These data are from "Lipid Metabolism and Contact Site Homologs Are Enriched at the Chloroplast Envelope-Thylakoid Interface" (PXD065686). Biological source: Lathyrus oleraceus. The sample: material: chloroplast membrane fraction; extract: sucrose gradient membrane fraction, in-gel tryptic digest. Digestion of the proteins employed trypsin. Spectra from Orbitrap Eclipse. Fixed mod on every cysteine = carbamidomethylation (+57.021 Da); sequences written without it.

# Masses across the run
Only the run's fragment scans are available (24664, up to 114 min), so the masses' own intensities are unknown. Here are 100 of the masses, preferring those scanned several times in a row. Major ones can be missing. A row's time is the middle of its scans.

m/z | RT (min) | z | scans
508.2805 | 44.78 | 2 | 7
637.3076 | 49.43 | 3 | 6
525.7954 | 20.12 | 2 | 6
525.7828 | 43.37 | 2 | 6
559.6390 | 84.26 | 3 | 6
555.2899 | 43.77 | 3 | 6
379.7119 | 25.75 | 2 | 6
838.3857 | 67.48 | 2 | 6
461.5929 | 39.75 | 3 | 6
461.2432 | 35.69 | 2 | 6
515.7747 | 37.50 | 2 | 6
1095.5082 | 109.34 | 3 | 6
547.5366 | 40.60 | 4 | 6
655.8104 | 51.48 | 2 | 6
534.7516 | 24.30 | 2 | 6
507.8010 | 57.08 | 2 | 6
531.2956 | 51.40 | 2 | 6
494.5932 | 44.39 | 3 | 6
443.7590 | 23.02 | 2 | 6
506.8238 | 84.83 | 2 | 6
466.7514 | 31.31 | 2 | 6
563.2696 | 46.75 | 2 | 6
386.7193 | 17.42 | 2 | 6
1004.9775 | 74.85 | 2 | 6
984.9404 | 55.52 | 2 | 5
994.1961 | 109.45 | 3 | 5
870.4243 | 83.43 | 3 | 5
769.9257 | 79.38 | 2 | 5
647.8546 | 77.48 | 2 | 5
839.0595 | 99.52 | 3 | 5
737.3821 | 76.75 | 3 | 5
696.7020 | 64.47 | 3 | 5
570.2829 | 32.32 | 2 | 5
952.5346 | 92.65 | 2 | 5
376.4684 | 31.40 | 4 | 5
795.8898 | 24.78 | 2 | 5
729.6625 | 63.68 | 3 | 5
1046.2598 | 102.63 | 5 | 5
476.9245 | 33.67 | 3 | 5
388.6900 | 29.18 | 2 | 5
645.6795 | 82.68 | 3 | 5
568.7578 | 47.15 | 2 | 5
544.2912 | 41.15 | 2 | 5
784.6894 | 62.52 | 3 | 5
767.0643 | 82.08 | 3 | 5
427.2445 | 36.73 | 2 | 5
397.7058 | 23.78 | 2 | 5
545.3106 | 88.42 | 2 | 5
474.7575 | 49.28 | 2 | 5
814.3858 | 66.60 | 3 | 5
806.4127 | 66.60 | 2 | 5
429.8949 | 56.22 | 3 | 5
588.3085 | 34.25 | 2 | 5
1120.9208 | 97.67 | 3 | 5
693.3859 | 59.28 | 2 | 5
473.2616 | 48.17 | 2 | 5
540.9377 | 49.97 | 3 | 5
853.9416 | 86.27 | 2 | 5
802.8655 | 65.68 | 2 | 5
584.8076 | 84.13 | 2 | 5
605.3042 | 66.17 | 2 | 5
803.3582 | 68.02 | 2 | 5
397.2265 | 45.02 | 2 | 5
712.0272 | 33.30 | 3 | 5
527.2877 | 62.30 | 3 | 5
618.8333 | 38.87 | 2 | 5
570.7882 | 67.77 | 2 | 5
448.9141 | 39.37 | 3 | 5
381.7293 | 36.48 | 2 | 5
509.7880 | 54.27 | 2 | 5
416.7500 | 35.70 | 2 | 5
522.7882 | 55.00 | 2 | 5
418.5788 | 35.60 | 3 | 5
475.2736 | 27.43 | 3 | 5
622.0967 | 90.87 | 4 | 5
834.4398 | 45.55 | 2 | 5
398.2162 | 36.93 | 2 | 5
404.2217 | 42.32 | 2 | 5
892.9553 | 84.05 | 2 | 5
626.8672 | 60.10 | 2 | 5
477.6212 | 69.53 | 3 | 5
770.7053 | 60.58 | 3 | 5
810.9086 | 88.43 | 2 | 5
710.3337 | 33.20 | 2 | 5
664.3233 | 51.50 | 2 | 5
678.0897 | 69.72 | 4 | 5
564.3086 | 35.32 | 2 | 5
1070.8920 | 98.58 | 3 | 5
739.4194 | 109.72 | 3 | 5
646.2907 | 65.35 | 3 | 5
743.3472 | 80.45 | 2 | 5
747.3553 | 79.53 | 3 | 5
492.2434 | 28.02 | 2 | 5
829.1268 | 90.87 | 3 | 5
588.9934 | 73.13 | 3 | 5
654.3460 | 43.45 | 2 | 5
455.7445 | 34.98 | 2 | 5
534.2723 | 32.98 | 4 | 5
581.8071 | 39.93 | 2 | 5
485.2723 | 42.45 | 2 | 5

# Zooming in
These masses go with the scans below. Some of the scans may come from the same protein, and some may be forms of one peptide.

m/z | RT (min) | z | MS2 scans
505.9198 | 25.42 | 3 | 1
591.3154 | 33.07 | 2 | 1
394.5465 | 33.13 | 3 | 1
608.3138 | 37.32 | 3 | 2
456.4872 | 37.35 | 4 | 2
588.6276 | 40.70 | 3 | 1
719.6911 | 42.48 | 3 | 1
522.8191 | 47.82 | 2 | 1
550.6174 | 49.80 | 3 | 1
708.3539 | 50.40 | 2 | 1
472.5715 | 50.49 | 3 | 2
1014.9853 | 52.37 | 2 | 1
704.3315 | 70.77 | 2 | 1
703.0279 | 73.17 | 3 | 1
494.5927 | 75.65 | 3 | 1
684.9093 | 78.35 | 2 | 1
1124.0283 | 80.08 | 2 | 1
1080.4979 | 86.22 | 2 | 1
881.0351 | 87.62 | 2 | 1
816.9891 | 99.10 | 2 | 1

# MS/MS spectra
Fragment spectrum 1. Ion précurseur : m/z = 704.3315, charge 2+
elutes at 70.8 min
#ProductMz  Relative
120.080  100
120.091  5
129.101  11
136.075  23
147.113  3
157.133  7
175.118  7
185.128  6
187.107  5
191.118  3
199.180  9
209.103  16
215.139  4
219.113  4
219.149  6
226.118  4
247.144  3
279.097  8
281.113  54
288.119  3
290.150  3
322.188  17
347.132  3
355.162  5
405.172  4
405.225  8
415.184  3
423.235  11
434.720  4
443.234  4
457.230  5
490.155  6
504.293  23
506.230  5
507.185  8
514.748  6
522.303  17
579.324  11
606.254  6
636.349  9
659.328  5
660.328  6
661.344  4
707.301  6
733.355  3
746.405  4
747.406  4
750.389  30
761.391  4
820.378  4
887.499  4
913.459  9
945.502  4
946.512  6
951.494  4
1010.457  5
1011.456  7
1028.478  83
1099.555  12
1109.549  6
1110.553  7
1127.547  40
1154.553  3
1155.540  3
Interpretation: AHITVGGNYDVFD - 99%
Protein: DUF6821 domain-containing protein (KIW84_012363, A0A9D5BHD1)
Fragment assignments: 281.11 = y(2) | 209.10 = b(2) | 322.19 = b(3) | 423.24 = b(4) | 522.30 = b(5) | 579.32 = b(6) | 636.35 = b(7) | 750.39 = b(8) | 913.46 = b(9) | 457.23 = b(9)^2+ | 1028.48 = b(10) | 514.75 = b(10)^2+ | 1127.55 = b(11) | 405.23 = b(4)-H2O | 504.29 = b(5)-H2O | 1011.46 = b(10)-NH3 | 506.23 = b(10)-NH3^2+ | 1099.56 = a(11) | 215.14 = int IT | 219.15 = int VF-CO | 247.14 = int VF | 279.10 = int YD | 120.08 = F immonium | 136.08 = Y immonium

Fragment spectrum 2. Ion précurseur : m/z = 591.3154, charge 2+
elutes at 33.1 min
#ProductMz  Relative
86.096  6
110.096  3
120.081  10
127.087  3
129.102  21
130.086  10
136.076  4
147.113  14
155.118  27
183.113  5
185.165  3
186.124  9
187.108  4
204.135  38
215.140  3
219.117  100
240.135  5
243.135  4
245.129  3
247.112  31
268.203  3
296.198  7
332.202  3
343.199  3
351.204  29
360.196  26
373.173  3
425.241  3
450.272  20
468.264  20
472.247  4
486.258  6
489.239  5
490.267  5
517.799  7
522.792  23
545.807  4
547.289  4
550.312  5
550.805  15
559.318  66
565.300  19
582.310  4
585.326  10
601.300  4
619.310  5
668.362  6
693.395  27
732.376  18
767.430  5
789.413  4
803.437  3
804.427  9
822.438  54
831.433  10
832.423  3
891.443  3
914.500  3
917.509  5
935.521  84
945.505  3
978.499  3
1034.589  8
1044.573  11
Interpretation: M[+15.9949]VIEKDVFGK - 99%
Protein: DUF6821 domain-containing protein (KIW84_012363, A0A9D5BHD1)
Fragment assignments: 147.11 = y(1) | 204.14 = y(2) | 351.20 = y(3) | 450.27 = y(4) | 565.30 = y(5) | 693.40 = y(6) | 822.44 = y(7) | 935.52 = y(8) | 468.26 = y(8)^2+ | 1034.59 = y(9) | 517.80 = y(9)^2+ | 247.11 = b(2) | 360.20 = b(3) | 489.24 = b(4) | 831.43 = b(7) | 978.50 = b(8) | 129.10 = y(1)-H2O | 130.09 = y(1)-NH3 | 186.12 = y(2)-H2O | 187.11 = y(2)-NH3 | 547.29 = y(5)-H2O | 804.43 = y(7)-H2O | 917.51 = y(8)-H2O | 183.11 = b(2)-CH4SO | 296.20 = b(3)-CH4SO | 425.24 = b(4)-CH4SO | 668.36 = b(6)-CH4SO | 767.43 = b(7)-CH4SO | 914.50 = b(8)-CH4SO | 219.12 = a(2) | 332.20 = a(3) | 803.44 = a(7) | 559.32 = precursor-CH4SO^2+ | 582.31 = precursor-H2O^2+ | 215.14 = int IE-CO | 243.14 = int IE | 343.20 = int KDV | 373.17 = int EKD | 486.26 = int IEKD | 490.27 = int KDVF | 86.10 = L/I immonium | 120.08 = F immonium

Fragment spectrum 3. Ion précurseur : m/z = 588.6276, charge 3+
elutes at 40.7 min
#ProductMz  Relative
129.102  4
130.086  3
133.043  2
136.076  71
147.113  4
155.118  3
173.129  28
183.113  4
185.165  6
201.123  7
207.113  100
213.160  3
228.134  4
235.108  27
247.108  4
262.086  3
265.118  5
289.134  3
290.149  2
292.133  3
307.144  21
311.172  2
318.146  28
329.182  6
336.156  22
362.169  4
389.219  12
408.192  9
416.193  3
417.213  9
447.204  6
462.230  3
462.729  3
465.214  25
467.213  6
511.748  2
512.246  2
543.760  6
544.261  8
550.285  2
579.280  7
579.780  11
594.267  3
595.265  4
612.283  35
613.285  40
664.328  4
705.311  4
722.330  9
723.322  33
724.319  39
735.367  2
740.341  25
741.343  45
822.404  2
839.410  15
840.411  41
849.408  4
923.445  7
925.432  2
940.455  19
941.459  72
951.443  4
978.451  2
Interpretation: unassigned
Part of the spectrum fits: AYTVQFGTCK (2+), giving 147.11 = y(1) | 235.11 = b(2) | 307.14 = y(2) | 336.16 = b(3) | 408.19 = y(3) | 465.21 = y(4) | 612.28 = y(5) | 740.34 = y(6) | 839.41 = y(7) | 940.46 = y(8)

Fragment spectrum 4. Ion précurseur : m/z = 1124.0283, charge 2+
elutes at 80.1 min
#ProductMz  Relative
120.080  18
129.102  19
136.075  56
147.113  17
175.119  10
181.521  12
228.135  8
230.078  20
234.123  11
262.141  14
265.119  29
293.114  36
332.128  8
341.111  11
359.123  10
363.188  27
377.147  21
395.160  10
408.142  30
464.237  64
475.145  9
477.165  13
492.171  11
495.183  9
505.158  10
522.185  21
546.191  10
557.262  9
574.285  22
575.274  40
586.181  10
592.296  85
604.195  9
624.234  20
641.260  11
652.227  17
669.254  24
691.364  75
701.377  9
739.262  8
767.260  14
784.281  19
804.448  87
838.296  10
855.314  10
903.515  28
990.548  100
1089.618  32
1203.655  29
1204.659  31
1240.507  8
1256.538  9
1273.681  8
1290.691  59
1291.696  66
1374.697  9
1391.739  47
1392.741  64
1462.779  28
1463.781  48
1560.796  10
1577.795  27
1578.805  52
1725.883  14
Interpretation: none found

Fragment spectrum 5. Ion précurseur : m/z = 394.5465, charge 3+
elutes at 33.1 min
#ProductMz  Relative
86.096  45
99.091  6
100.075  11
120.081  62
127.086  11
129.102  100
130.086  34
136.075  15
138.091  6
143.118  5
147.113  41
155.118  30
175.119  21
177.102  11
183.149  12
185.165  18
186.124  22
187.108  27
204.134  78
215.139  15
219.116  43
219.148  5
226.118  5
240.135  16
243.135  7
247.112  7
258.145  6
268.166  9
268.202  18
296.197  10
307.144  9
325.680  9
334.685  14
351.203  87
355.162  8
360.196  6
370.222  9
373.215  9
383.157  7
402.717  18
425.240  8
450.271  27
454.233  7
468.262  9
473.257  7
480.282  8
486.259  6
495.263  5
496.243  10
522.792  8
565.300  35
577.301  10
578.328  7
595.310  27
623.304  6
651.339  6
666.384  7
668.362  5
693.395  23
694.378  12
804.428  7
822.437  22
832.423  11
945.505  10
Same neutral mass as scan 2, at another charge and at about the same time. Recurring here: that scan's y(1), y(2), y(3), y(4), y(5), y(6), y(7) and y(8)^2+.
Interpretation: M[+15.9949]VIEKDVFGK - 99%
Protein: DUF6821 domain-containing protein (KIW84_012363, A0A9D5BHD1)
Fragment assignments: 147.11 = y(1) | 204.13 = y(2) | 351.20 = y(3) | 450.27 = y(4) | 565.30 = y(5) | 693.40 = y(6) | 822.44 = y(7) | 468.26 = y(8)^2+ | 247.11 = b(2) | 360.20 = b(3) | 129.10 = y(1)-H2O | 130.09 = y(1)-NH3 | 186.12 = y(2)-H2O | 187.11 = y(2)-NH3 | 804.43 = y(7)-H2O | 402.72 = y(7)-H2O^2+ | 296.20 = b(3)-CH4SO | 425.24 = b(4)-CH4SO | 668.36 = b(6)-CH4SO | 219.12 = a(2) | 373.22 = precursor-CH4SO^3+ | 215.14 = int IE-CO | 240.14 = int EK-H2O | 243.14 = int IE | 258.15 = int EK | 486.26 = int IEKD | 86.10 = L/I immonium | 120.08 = F immonium

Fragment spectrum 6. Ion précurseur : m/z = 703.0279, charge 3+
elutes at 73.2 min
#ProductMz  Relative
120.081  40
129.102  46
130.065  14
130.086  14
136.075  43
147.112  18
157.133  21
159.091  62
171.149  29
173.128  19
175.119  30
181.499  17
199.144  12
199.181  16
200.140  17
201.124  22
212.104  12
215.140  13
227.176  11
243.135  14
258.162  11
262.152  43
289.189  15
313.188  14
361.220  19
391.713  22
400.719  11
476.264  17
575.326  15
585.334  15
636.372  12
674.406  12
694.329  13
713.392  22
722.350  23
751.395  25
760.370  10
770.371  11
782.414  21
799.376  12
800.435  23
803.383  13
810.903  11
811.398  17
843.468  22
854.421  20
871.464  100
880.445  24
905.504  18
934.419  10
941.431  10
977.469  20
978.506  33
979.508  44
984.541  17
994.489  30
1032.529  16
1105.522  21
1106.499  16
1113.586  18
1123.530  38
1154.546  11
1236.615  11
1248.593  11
Interpretation: LRSDLQSAIENEDYALAAK - 99%
Protein: Hemimethylated DNA-binding domain-containing protein (KIW84_023745, A0A9D4YDR4)
Fragment assignments: 147.11 = y(1) | 289.19 = y(3) | 636.37 = y(6) | 751.40 = y(7) | 880.45 = y(8) | 994.49 = y(9) | 1123.53 = y(10) | 1236.62 = y(11) | 585.33 = b(5) | 713.39 = b(6) | 800.44 = b(7) | 400.72 = b(7)^2+ | 871.46 = b(8) | 984.54 = b(9) | 1113.59 = b(10) | 129.10 = y(1)-H2O | 130.09 = y(1)-NH3 | 200.14 = y(2)-H2O | 201.12 = y(2)-NH3 | 977.47 = y(9)-NH3 | 1105.52 = y(10)-H2O | 1106.50 = y(10)-NH3 | 782.41 = b(7)-H2O | 391.71 = b(7)-H2O^2+ | 854.42 = b(8)-NH3 | 843.47 = a(8) | 215.14 = int IE-CO | 243.14 = int IE | 136.08 = Y immonium

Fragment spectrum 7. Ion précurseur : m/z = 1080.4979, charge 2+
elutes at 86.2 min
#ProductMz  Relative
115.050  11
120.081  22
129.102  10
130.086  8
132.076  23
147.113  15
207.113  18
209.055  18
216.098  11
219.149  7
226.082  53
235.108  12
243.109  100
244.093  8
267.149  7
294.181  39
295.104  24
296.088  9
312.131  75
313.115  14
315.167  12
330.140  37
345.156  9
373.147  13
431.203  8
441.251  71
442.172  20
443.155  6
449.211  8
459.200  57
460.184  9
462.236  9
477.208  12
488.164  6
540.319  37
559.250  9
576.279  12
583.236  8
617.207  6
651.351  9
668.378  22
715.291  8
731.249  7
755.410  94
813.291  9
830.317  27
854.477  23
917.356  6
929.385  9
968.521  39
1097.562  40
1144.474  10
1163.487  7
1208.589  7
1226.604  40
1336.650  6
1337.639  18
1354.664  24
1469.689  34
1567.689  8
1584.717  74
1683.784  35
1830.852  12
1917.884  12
Interpretation: NQSFVDDQEENVSQVFFK - 99%
Protein: DUF6821 domain-containing protein (KIW84_012363, A0A9D5BHD1)
Fragment assignments: 147.11 = y(1) | 294.18 = y(2) | 441.25 = y(3) | 540.32 = y(4) | 668.38 = y(5) | 755.41 = y(6) | 854.48 = y(7) | 968.52 = y(8) | 1097.56 = y(9) | 1226.60 = y(10) | 1354.66 = y(11) | 1469.69 = y(12) | 1584.72 = y(13) | 1683.78 = y(14) | 1830.85 = y(15) | 1917.88 = y(16) | 243.11 = b(2) | 330.14 = b(3) | 477.21 = b(4) | 576.28 = b(5) | 129.10 = y(1)-H2O | 130.09 = y(1)-NH3 | 651.35 = y(5)-NH3 | 1208.59 = y(10)-H2O | 1336.65 = y(11)-H2O | 1337.64 = y(11)-NH3 | 1567.69 = y(13)-NH3 | 226.08 = b(2)-NH3 | 312.13 = b(3)-H2O | 313.12 = b(3)-NH3 | 459.20 = b(4)-H2O | 460.18 = b(4)-NH3 | 559.25 = b(5)-NH3 | 917.36 = b(8)-NH3 | 207.11 = int SF-CO | 216.10 = int QS | 235.11 = int SF | 244.09 = int DQ | 315.17 = int VSQ | 462.24 = int QSFV | 488.16 = int DDQE | 120.08 = F immonium

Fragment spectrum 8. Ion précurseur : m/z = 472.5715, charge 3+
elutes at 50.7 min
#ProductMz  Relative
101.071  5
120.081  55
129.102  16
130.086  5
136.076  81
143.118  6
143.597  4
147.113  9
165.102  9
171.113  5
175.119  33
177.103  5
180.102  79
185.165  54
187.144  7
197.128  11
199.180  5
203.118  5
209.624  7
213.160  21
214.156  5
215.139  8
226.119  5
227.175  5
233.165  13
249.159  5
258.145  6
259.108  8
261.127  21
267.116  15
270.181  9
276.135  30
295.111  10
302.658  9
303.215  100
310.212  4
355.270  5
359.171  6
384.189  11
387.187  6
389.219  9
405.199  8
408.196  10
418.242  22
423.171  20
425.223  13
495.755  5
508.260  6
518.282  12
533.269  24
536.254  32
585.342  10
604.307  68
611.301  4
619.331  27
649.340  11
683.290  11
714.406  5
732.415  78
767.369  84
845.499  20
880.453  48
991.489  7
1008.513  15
Interpretation: IM[+15.9949]FQIYADDKR - 99%
Protein: DUF6821 domain-containing protein (KIW84_012363, A0A9D5BHD1)
Fragment assignments: 175.12 = y(1) | 303.22 = y(2) | 418.24 = y(3) | 209.62 = y(3)^2+ | 533.27 = y(4) | 604.31 = y(5) | 302.66 = y(5)^2+ | 767.37 = y(6) | 384.19 = y(6)^2+ | 880.45 = y(7) | 1008.51 = y(8) | 261.13 = b(2) | 408.20 = b(3) | 536.25 = b(4) | 649.34 = b(5) | 143.60 = y(2)-NH3^2+ | 991.49 = y(8)-NH3 | 495.76 = y(8)-H2O^2+ | 197.13 = b(2)-CH4SO | 585.34 = b(5)-CH4SO | 508.26 = a(4) | 267.12 = int M[+15.9949]F-CO | 276.14 = int FQ | 295.11 = int M[+15.9949]F | 389.22 = int FQI | 423.17 = int M[+15.9949]FQ | 101.07 = Q immonium | 120.08 = F immonium | 136.08 = Y immonium
Likely also present: VLLTLEEK (2+), giving 147.11 = y(1) | 213.16 = b(2) | 405.20 = y(3) | 518.28 = y(4) | 619.33 = y(5) | 732.42 = y(6) | 845.50 = y(7)

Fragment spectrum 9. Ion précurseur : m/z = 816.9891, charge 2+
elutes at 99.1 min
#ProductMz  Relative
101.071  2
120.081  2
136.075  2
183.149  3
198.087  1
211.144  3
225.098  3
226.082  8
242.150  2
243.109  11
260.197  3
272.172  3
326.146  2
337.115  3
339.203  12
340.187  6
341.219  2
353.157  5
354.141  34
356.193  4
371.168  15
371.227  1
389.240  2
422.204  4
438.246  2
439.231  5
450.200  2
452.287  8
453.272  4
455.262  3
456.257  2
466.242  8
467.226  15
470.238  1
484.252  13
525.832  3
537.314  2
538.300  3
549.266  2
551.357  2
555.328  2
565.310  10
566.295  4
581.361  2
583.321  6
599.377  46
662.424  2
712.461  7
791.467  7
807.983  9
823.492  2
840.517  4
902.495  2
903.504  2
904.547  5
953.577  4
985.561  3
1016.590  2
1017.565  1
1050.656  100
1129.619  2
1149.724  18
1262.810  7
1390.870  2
Interpretation: QNQLVPLQIPLELK - 99%
Protein: DUF6821 domain-containing protein (KIW84_012363, A0A9D5BHD1)
Fragment assignments: 260.20 = y(2) | 389.24 = y(3) | 599.38 = y(5) | 712.46 = y(6) | 840.52 = y(7) | 1050.66 = y(9) | 525.83 = y(9)^2+ | 1149.72 = y(10) | 1262.81 = y(11) | 1390.87 = y(12) | 243.11 = b(2) | 371.17 = b(3) | 484.25 = b(4) | 583.32 = b(5) | 371.23 = y(3)-H2O | 581.36 = y(5)-H2O | 823.49 = y(7)-NH3 | 225.10 = b(2)-H2O | 226.08 = b(2)-NH3 | 353.16 = b(3)-H2O | 354.14 = b(3)-NH3 | 466.24 = b(4)-H2O | 467.23 = b(4)-NH3 | 565.31 = b(5)-H2O | 566.30 = b(5)-NH3 | 903.50 = b(8)-H2O | 1016.59 = b(9)-H2O | 1017.57 = b(9)-NH3 | 101.07 = a(1) | 456.26 = a(4) | 555.33 = a(5) | 807.98 = precursor-H2O^2+ | 183.15 = int PL-CO | 211.14 = int PL | 242.15 = int QL | 339.20 = int PLQ | 340.19 = int PLE | 341.22 = int QLV | 356.19 = int NQL | 452.29 = int PLQI | 453.27 = int IPLE | 455.26 = int NQLV | 662.42 = int PLQIPL

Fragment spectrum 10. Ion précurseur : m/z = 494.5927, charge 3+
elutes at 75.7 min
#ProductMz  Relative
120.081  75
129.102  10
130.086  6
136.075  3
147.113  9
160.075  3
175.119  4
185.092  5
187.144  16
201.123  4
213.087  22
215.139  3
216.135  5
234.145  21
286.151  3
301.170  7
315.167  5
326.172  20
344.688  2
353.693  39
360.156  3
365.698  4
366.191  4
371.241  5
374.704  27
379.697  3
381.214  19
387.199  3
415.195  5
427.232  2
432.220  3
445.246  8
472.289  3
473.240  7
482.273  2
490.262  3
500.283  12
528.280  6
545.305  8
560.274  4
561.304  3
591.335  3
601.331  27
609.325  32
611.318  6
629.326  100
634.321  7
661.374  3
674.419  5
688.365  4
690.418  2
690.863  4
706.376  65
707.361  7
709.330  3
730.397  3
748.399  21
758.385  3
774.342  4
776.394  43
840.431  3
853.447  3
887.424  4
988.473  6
Interpretation: TLREEFPDLFSK - 99%
Protein: Uncharacterized protein (KIW84_045355, A0A9D4XNM3)
Fragment assignments: 147.11 = y(1) | 234.15 = y(2) | 381.21 = y(3) | 609.33 = y(5) | 706.38 = y(6) | 353.69 = y(6)^2+ | 853.45 = y(7) | 427.23 = y(7)^2+ | 634.32 = y(10)^2+ | 690.86 = y(11)^2+ | 215.14 = b(2) | 371.24 = b(3) | 500.28 = b(4) | 629.33 = b(5) | 315.17 = b(5)^2+ | 776.39 = b(6) | 988.47 = b(8) | 129.10 = y(1)-H2O | 130.09 = y(1)-NH3 | 216.14 = y(2)-H2O | 688.37 = y(6)-H2O | 344.69 = y(6)-H2O^2+ | 482.27 = b(4)-H2O | 611.32 = b(5)-H2O | 758.39 = b(6)-H2O | 379.70 = b(6)-H2O^2+ | 187.14 = a(2) | 472.29 = a(4) | 601.33 = a(5) | 748.40 = a(6) | 185.09 = int PD-CO | 213.09 = int PD | 286.15 = int RE | 326.17 = int PDL | 360.16 = int FPD | 415.20 = int REE | 473.24 = int FPDL | 528.28 = int LREE | 560.27 = int PDLFS | 120.08 = F immonium

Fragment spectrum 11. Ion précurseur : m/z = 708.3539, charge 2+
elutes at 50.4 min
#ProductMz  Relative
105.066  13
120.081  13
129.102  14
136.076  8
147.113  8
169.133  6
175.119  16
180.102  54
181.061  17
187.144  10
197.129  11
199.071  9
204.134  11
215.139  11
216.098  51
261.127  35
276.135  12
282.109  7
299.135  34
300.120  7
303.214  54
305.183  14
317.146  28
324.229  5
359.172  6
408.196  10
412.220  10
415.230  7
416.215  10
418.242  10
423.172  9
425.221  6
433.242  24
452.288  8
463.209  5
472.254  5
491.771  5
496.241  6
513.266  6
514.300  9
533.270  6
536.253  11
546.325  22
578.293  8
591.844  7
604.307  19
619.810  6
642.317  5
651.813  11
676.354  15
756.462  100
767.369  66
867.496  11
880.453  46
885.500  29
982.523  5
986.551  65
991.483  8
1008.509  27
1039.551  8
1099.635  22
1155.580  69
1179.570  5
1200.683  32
The same neutral mass as scan 8, in a different charge state and at about the same time. The peaks in common include that scan's y(1), y(2), y(3), y(4), y(5), y(6), y(7) and y(8).
Interpretation: IM[+15.9949]FQIYADDKR - 99%
Protein: DUF6821 domain-containing protein (KIW84_012363, A0A9D5BHD1)
Fragment assignments: 175.12 = y(1) | 303.21 = y(2) | 418.24 = y(3) | 533.27 = y(4) | 604.31 = y(5) | 767.37 = y(6) | 880.45 = y(7) | 1008.51 = y(8) | 1155.58 = y(9) | 578.29 = y(9)^2+ | 651.81 = y(10)^2+ | 261.13 = b(2) | 408.20 = b(3) | 536.25 = b(4) | 991.48 = y(8)-NH3 | 496.24 = y(8)-NH3^2+ | 619.81 = y(10)-CH4SO^2+ | 197.13 = b(2)-CH4SO | 472.25 = b(4)-CH4SO | 676.35 = precursor-CH4SO^2+ | 423.17 = int M[+15.9949]FQ | 120.08 = F immonium | 136.08 = Y immonium

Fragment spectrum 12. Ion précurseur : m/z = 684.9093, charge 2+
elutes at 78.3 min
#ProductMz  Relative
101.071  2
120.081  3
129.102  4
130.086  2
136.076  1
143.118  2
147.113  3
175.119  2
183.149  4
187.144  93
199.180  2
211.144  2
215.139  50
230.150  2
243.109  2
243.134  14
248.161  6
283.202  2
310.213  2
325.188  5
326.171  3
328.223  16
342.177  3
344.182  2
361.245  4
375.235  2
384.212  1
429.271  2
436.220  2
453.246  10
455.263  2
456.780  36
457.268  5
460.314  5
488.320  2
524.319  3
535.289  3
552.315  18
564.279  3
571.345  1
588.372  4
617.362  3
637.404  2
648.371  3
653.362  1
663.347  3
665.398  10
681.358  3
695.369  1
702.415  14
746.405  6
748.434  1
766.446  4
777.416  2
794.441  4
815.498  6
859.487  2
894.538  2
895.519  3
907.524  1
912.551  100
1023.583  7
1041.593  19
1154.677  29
Interpretation: TILEPLNQVITK - 99%
Protein: Fructokinase-like 2 (KIW84_023860, A0A9D4YIK8)
Fragment assignments: 147.11 = y(1) | 248.16 = y(2) | 361.25 = y(3) | 460.31 = y(4) | 588.37 = y(5) | 702.42 = y(6) | 815.50 = y(7) | 912.55 = y(8) | 456.78 = y(8)^2+ | 1041.59 = y(9) | 1154.68 = y(10) | 215.14 = b(2) | 328.22 = b(3) | 457.27 = b(4) | 129.10 = y(1)-H2O | 130.09 = y(1)-NH3 | 230.15 = y(2)-H2O | 571.35 = y(5)-NH3 | 894.54 = y(8)-H2O | 895.52 = y(8)-NH3 | 1023.58 = y(9)-H2O | 310.21 = b(3)-H2O | 187.14 = a(2) | 429.27 = a(4) | 183.15 = int PL-CO | 211.14 = int PL | 243.11 = int NQ | 243.13 = int LE | 325.19 = int PLN | 342.18 = int NQV | 453.25 = int PLNQ | 455.26 = int LNQV | 552.32 = int PLNQV | 665.40 = int PLNQVI | 101.07 = Q immonium

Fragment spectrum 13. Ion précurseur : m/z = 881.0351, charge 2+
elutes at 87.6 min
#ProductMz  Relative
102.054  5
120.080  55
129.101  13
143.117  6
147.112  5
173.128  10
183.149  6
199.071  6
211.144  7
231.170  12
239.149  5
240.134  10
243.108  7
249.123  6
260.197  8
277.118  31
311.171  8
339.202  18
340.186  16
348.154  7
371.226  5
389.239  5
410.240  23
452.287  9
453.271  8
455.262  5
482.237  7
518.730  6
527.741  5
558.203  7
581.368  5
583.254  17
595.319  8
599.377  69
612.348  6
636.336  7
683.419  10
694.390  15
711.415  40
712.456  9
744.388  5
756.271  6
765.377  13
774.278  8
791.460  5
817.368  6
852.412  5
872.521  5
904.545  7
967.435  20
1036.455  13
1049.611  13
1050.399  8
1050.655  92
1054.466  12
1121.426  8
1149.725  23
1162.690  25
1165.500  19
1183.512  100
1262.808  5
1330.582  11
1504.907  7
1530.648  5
Against scan 9, the neutral mass is about 128.09 Da heavier. Shared peaks include that scan's y(2), y(3), y(5), y(6), y(9), y(10) and y(11). Shifted by that mass: that scan's b(4) to 612.35 (b(5) here), b(5) to 711.42 (b(6) here).
Interpretation: KQNQLVPLQIPLELK - 99%
Protein: DUF6821 domain-containing protein (KIW84_012363, A0A9D5BHD1)
Fragment assignments: 147.11 = y(1) | 260.20 = y(2) | 389.24 = y(3) | 599.38 = y(5) | 712.46 = y(6) | 1050.66 = y(9) | 1149.73 = y(10) | 1262.81 = y(11) | 1504.91 = y(13) | 612.35 = b(5) | 711.42 = b(6) | 1049.61 = b(9) | 1162.69 = b(10) | 129.10 = y(1)-H2O | 371.23 = y(3)-H2O | 581.37 = y(5)-H2O | 239.15 = b(2)-H2O | 240.13 = b(2)-NH3 | 482.24 = b(4)-NH3 | 595.32 = b(5)-NH3 | 694.39 = b(6)-NH3 | 683.42 = a(6) | 872.52 = precursor-NH3^2+ | 339.20 = int PLQ | 340.19 = int PLE | 452.29 = int PLQI | 453.27 = int IPLE | 455.26 = int NQLV | 102.05 = E immonium

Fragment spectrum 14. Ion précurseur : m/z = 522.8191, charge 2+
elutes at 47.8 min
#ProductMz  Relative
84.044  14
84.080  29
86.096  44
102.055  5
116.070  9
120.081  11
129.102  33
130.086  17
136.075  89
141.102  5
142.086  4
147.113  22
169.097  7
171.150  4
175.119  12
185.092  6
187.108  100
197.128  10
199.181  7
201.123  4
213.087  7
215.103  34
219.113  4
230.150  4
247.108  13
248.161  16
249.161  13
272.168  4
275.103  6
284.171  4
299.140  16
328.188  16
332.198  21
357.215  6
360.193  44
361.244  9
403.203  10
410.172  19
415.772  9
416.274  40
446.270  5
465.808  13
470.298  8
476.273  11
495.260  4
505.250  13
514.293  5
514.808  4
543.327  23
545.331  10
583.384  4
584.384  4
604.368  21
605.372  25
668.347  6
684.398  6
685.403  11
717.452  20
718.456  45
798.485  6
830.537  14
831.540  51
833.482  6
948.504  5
Interpretation: DVLLKDITK - 99%
Protein: DUF6821 domain-containing protein (KIW84_012363, A0A9D5BHD1)
Fragment assignments: 147.11 = y(1) | 248.16 = y(2) | 361.24 = y(3) | 476.27 = y(4) | 604.37 = y(5) | 717.45 = y(6) | 830.54 = y(7) | 415.77 = y(7)^2+ | 215.10 = b(2) | 328.19 = b(3) | 684.40 = b(6) | 129.10 = y(1)-H2O | 130.09 = y(1)-NH3 | 230.15 = y(2)-H2O | 187.11 = a(2) | 357.22 = int LKD | 470.30 = int LLKD | 84.08 = K-NH3 immonium | 86.10 = L/I immonium

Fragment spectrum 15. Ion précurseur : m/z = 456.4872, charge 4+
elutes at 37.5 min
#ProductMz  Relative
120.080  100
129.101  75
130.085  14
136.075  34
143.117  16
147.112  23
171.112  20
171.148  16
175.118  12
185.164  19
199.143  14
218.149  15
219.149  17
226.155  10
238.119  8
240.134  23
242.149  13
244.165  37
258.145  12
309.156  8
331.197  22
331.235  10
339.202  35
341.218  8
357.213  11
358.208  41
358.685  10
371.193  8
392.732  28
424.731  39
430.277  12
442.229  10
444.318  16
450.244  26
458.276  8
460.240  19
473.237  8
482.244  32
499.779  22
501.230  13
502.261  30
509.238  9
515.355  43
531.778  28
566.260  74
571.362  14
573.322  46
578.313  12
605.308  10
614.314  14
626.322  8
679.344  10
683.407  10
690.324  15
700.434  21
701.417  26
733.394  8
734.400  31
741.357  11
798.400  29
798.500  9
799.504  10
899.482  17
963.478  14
Interpretation: IKENEFVDM[+15.9949]KIESPK - 99%
Protein: DUF6821 domain-containing protein (KIW84_012363, A0A9D5BHD1)
Fragment assignments: 147.11 = y(1) | 244.17 = y(2) | 331.20 = y(3) | 460.24 = y(4) | 573.32 = y(5) | 701.42 = y(6) | 424.73 = y(7)^2+ | 963.48 = y(8) | 482.24 = y(8)^2+ | 531.78 = y(9)^2+ | 605.31 = y(10)^2+ | 614.31 = b(5) | 129.10 = y(1)-H2O | 130.09 = y(1)-NH3 | 226.16 = y(2)-H2O | 442.23 = y(4)-H2O | 683.41 = y(6)-H2O | 392.73 = y(7)-CH4SO^2+ | 899.48 = y(8)-CH4SO | 450.24 = y(8)-CH4SO^2+ | 473.24 = y(8)-H2O^2+ | 499.78 = y(9)-CH4SO^2+ | 501.23 = int KENE | 120.08 = F immonium
Likely also present: IVQQLLAK (2+), giving 218.15 = y(2) | 331.24 = y(3) | 341.22 = b(3) | 444.32 = y(4) | 700.43 = y(6) | 799.50 = y(7)

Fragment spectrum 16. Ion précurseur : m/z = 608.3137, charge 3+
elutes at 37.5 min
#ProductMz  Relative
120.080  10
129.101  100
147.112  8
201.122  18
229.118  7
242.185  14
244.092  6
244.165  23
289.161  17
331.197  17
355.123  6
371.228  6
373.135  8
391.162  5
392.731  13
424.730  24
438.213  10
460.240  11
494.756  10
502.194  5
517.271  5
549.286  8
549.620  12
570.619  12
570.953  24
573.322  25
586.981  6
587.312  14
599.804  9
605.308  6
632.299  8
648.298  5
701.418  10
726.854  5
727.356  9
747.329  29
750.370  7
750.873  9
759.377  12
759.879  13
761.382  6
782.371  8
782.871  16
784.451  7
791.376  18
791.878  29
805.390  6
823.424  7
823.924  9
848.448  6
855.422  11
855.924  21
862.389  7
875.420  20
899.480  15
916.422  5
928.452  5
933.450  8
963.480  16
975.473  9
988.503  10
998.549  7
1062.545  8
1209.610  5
Same neutral mass as scan 15, at another charge and at about the same time. Recurring here: scan 15's y(2), y(3), y(4), y(5), y(6), y(7)^2+, y(8) and y(10)^2+.
Interpretation: IKENEFVDM[+15.9949]KIESPK - 99%
Protein: DUF6821 domain-containing protein (KIW84_012363, A0A9D5BHD1)
Fragment assignments: 147.11 = y(1) | 244.17 = y(2) | 331.20 = y(3) | 460.24 = y(4) | 573.32 = y(5) | 701.42 = y(6) | 848.45 = y(7) | 424.73 = y(7)^2+ | 963.48 = y(8) | 1062.55 = y(9) | 1209.61 = y(10) | 605.31 = y(10)^2+ | 726.85 = y(12)^2+ | 791.38 = y(13)^2+ | 855.42 = y(14)^2+ | 570.62 = y(14)^3+ | 242.19 = b(2) | 371.23 = b(3) | 761.38 = b(6) | 975.47 = b(8) | 129.10 = y(1)-H2O | 784.45 = y(7)-CH4SO | 392.73 = y(7)-CH4SO^2+ | 899.48 = y(8)-CH4SO | 998.55 = y(9)-CH4SO | 759.38 = y(13)-CH4SO^2+ | 782.37 = y(13)-H2O^2+ | 823.42 = y(14)-CH4SO^2+ | 586.98 = precursor-CH4SO^3+ | 355.12 = int ENE-H2O | 373.14 = int ENE | 391.16 = int NEF | 120.08 = F immonium | 570.95 = y(14)^3+ iso1 | 727.36 = y(12)^2+ iso1 | 759.88 = y(13)-CH4SO^2+ iso1 | 791.88 = y(13)^2+ iso1 | 823.92 = y(14)-CH4SO^2+ iso1 | 855.92 = y(14)^2+ iso1

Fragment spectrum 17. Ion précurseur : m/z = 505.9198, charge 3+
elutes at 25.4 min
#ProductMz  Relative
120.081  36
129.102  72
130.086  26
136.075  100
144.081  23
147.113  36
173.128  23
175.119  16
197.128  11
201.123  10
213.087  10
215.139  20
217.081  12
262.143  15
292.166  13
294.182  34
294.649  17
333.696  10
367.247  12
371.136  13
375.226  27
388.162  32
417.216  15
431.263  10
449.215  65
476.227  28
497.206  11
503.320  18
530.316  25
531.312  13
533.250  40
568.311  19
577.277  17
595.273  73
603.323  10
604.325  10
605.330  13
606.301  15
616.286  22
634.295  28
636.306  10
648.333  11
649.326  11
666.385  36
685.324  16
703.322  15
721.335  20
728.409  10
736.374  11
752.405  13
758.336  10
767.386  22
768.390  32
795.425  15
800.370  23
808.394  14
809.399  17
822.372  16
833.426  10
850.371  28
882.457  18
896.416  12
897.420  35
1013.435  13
Interpretation: GRFDGTSEYKLDK - 99%
Protein: Uncharacterized protein (KIW84_045355, A0A9D4XNM3)
Fragment assignments: 147.11 = y(1) | 262.14 = y(2) | 375.23 = y(3) | 503.32 = y(4) | 666.39 = y(5) | 333.70 = y(5)^2+ | 795.43 = y(6) | 882.46 = y(7) | 476.23 = b(4) | 533.25 = b(5) | 634.30 = b(6) | 721.34 = b(7) | 850.37 = b(8) | 1013.44 = b(9) | 685.32 = b(12)^2+ | 129.10 = y(1)-H2O | 130.09 = y(1)-NH3 | 616.29 = b(6)-H2O | 703.32 = b(7)-H2O | 606.30 = a(6) | 822.37 = a(8) | 120.08 = F immonium | 136.08 = Y immonium

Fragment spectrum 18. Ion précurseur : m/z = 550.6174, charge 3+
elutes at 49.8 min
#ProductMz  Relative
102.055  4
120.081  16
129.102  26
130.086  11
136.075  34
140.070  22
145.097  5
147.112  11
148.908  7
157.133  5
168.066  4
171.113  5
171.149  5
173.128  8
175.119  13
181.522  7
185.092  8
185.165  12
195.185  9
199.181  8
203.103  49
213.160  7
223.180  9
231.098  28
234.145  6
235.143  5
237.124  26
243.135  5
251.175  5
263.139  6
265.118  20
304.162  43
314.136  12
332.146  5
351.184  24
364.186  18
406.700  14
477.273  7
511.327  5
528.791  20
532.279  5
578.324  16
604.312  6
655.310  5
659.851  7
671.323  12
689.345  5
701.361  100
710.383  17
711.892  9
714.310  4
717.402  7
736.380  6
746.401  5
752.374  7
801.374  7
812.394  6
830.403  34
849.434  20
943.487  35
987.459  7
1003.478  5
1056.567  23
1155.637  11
Interpretation: TETYVLLEPGKDER - 99%
Protein: Chlororespiratory reduction 7 (KIW84_011709, A0A9D5GVE6)
Fragment assignments: 175.12 = y(1) | 304.16 = y(2) | 604.31 = y(5) | 701.36 = y(6) | 351.18 = y(6)^2+ | 830.40 = y(7) | 943.49 = y(8) | 1056.57 = y(9) | 528.79 = y(9)^2+ | 1155.64 = y(10) | 578.32 = y(10)^2+ | 659.85 = y(11)^2+ | 710.38 = y(12)^2+ | 231.10 = b(2) | 332.15 = b(3) | 812.39 = y(7)-H2O | 406.70 = y(7)-H2O^2+ | 314.14 = b(3)-H2O | 689.35 = b(6)-H2O | 203.10 = a(2) | 185.17 = int VL-CO | 213.16 = int VL | 235.14 = int YV-CO | 237.12 = int TY-CO | 243.14 = int LE | 263.14 = int YV | 265.12 = int TY | 364.19 = int TYV | 477.27 = int TYVL | 102.06 = E immonium | 136.08 = Y immonium

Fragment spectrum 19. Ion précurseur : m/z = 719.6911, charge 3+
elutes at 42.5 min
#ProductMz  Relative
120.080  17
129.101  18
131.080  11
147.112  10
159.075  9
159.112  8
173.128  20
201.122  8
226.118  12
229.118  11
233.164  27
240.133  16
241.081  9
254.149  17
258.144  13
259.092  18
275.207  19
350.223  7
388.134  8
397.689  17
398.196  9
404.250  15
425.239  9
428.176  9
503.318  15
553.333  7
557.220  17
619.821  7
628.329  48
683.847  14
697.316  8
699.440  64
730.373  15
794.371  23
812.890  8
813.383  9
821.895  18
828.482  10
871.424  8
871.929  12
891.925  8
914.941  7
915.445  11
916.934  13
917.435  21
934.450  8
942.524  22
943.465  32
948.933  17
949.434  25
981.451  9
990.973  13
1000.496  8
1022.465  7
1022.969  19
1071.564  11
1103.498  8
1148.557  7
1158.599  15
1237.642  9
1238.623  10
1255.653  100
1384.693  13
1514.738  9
Interpretation: ASLGSVEEEPSENEPVVEKK - 99%
Protein: Fructokinase-like 2 (KIW84_023860, A0A9D4YIK8)
Fragment assignments: 147.11 = y(1) | 275.21 = y(2) | 404.25 = y(3) | 503.32 = y(4) | 699.44 = y(6) | 350.22 = y(6)^2+ | 828.48 = y(7) | 942.52 = y(8) | 1071.56 = y(9) | 1158.60 = y(10) | 1255.65 = y(11) | 628.33 = y(11)^2+ | 1384.69 = y(12) | 821.90 = y(14)^2+ | 871.42 = y(15)^2+ | 914.94 = y(16)^2+ | 159.08 = b(2) | 129.10 = y(1)-H2O | 1237.64 = y(11)-H2O | 1238.62 = y(11)-NH3 | 619.82 = y(11)-NH3^2+ | 683.85 = y(12)-H2O^2+ | 812.89 = y(14)-H2O^2+ | 813.38 = y(14)-NH3^2+ | 934.45 = y(17)-H2O^2+ | 254.15 = b(3)-H2O | 981.45 = b(10)-H2O | 131.08 = a(2) | 173.13 = int SL-CO | 201.12 = int SL | 229.12 = int VE | 240.13 = int EK-H2O | 241.08 = int EE-H2O | 258.14 = int EK | 259.09 = int EE | 388.13 = int EEE | 425.24 = int EPVV | 428.18 = int PSEN | 553.33 = int PVVEK | 557.22 = int PSENE | 871.93 = y(15)^2+ iso1 | 915.45 = y(16)^2+ iso1

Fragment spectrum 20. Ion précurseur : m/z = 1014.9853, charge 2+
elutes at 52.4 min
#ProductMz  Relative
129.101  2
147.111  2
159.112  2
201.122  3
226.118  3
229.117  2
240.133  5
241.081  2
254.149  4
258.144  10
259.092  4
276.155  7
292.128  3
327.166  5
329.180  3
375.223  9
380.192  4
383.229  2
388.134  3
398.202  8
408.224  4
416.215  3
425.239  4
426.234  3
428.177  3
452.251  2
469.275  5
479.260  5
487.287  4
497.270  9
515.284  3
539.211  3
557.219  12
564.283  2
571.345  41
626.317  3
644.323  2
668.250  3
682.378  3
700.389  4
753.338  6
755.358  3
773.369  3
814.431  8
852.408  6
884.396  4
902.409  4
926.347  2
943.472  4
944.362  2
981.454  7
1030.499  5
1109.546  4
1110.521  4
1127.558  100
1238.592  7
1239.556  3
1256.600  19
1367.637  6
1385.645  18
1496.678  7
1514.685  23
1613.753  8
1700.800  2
Compared with scan 19, this peptide measures about 128.10 Da lighter. The peaks in common include that scan's y(1). Moved by the same mass: that scan's y(3) to 276.16 (y(2) here), y(4) to 375.22 (y(3) here), y(6) to 571.35 (y(5) here), y(7) to 700.39 (y(6) here), y(8) to 814.43 (y(7) here).
Interpretation: ASLGSVEEEPSENEPVVEK - 99%
Protein: Fructokinase-like 2 (KIW84_023860, A0A9D4YIK8)
Fragment assignments: 147.11 = y(1) | 276.16 = y(2) | 375.22 = y(3) | 571.35 = y(5) | 700.39 = y(6) | 814.43 = y(7) | 943.47 = y(8) | 1030.50 = y(9) | 1127.56 = y(10) | 564.28 = y(10)^2+ | 1256.60 = y(11) | 1385.65 = y(12) | 1514.69 = y(13) | 1613.75 = y(14) | 1700.80 = y(15) | 329.18 = b(4) | 416.22 = b(5) | 515.28 = b(6) | 644.32 = b(7) | 773.37 = b(8) | 902.41 = b(9) | 129.10 = y(1)-H2O | 258.14 = y(2)-H2O | 682.38 = y(6)-H2O | 1109.55 = y(10)-H2O | 1110.52 = y(10)-NH3 | 1238.59 = y(11)-H2O | 1367.64 = y(12)-H2O | 1496.68 = y(13)-H2O | 254.15 = b(3)-H2O | 398.20 = b(5)-H2O | 497.27 = b(6)-H2O | 626.32 = b(7)-H2O | 755.36 = b(8)-H2O | 884.40 = b(9)-H2O | 981.45 = b(10)-H2O | 487.29 = a(6) | 201.12 = int SL | 229.12 = int VE | 241.08 = int EE-H2O | 259.09 = int EE | 388.13 = int EEE | 425.24 = int EPVV | 428.18 = int PSEN | 557.22 = int PSENE

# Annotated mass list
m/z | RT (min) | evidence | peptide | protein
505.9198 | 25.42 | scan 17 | GRFDGTSEYKLDK | Uncharacterized protein (A0A9D4XNM3)
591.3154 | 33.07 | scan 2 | M[+15.9949]VIEKDVFGK | DUF6821 domain-containing protein (A0A9D5BHD1)
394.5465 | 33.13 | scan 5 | M[+15.9949]VIEKDVFGK | DUF6821 domain-containing protein (A0A9D5BHD1)
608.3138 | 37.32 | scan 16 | IKENEFVDM[+15.9949]KIESPK | DUF6821 domain-containing protein (A0A9D5BHD1)
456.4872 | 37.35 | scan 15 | IKENEFVDM[+15.9949]KIESPK | DUF6821 domain-containing protein (A0A9D5BHD1)
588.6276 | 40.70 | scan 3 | no label | -
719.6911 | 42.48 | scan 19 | ASLGSVEEEPSENEPVVEKK | Fructokinase-like 2 (A0A9D4YIK8)
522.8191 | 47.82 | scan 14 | DVLLKDITK | DUF6821 domain-containing protein (A0A9D5BHD1)
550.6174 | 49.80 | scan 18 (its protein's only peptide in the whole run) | TETYVLLEPGKDER | Chlororespiratory reduction 7 (A0A9D5GVE6) (rests on one peptide)
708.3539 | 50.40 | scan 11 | IM[+15.9949]FQIYADDKR | DUF6821 domain-containing protein (A0A9D5BHD1)
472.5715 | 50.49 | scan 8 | IM[+15.9949]FQIYADDKR | DUF6821 domain-containing protein (A0A9D5BHD1)
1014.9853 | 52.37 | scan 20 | ASLGSVEEEPSENEPVVEK | Fructokinase-like 2 (A0A9D4YIK8)
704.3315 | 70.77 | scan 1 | AHITVGGNYDVFD | DUF6821 domain-containing protein (A0A9D5BHD1)
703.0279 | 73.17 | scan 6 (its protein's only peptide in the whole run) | LRSDLQSAIENEDYALAAK | Hemimethylated DNA-binding domain-containing protein (A0A9D4YDR4) (rests on one peptide)
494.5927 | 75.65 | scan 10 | TLREEFPDLFSK | Uncharacterized protein (A0A9D4XNM3)
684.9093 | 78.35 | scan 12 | TILEPLNQVITK | Fructokinase-like 2 (A0A9D4YIK8)
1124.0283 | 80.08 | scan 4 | no label | -
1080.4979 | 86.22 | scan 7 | NQSFVDDQEENVSQVFFK | DUF6821 domain-containing protein (A0A9D5BHD1)
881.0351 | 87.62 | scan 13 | KQNQLVPLQIPLELK | DUF6821 domain-containing protein (A0A9D5BHD1)
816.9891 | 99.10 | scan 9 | QNQLVPLQIPLELK | DUF6821 domain-containing protein (A0A9D5BHD1)

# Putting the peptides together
- Scans 1, 2, 5, 7, 8, 9, 11, 13, 14, 15 and 16: 8 peptides of DUF6821 domain-containing protein (KIW84_012363, A0A9D5BHD1). These scans cover residues 27-41, 48-89, 102-111, 167-177 and 203-215 of its 215 residues.
- Scans 10 and 17: 2 peptides of Uncharacterized protein (KIW84_045355, A0A9D4XNM3). These scans cover residues 106-117 and 194-206 of its 258 residues.
- Scans 12, 19 and 20: 3 peptides of Fructokinase-like 2 (KIW84_023860, A0A9D4YIK8). These scans cover residues 50-69 and 579-590 of its 590 residues.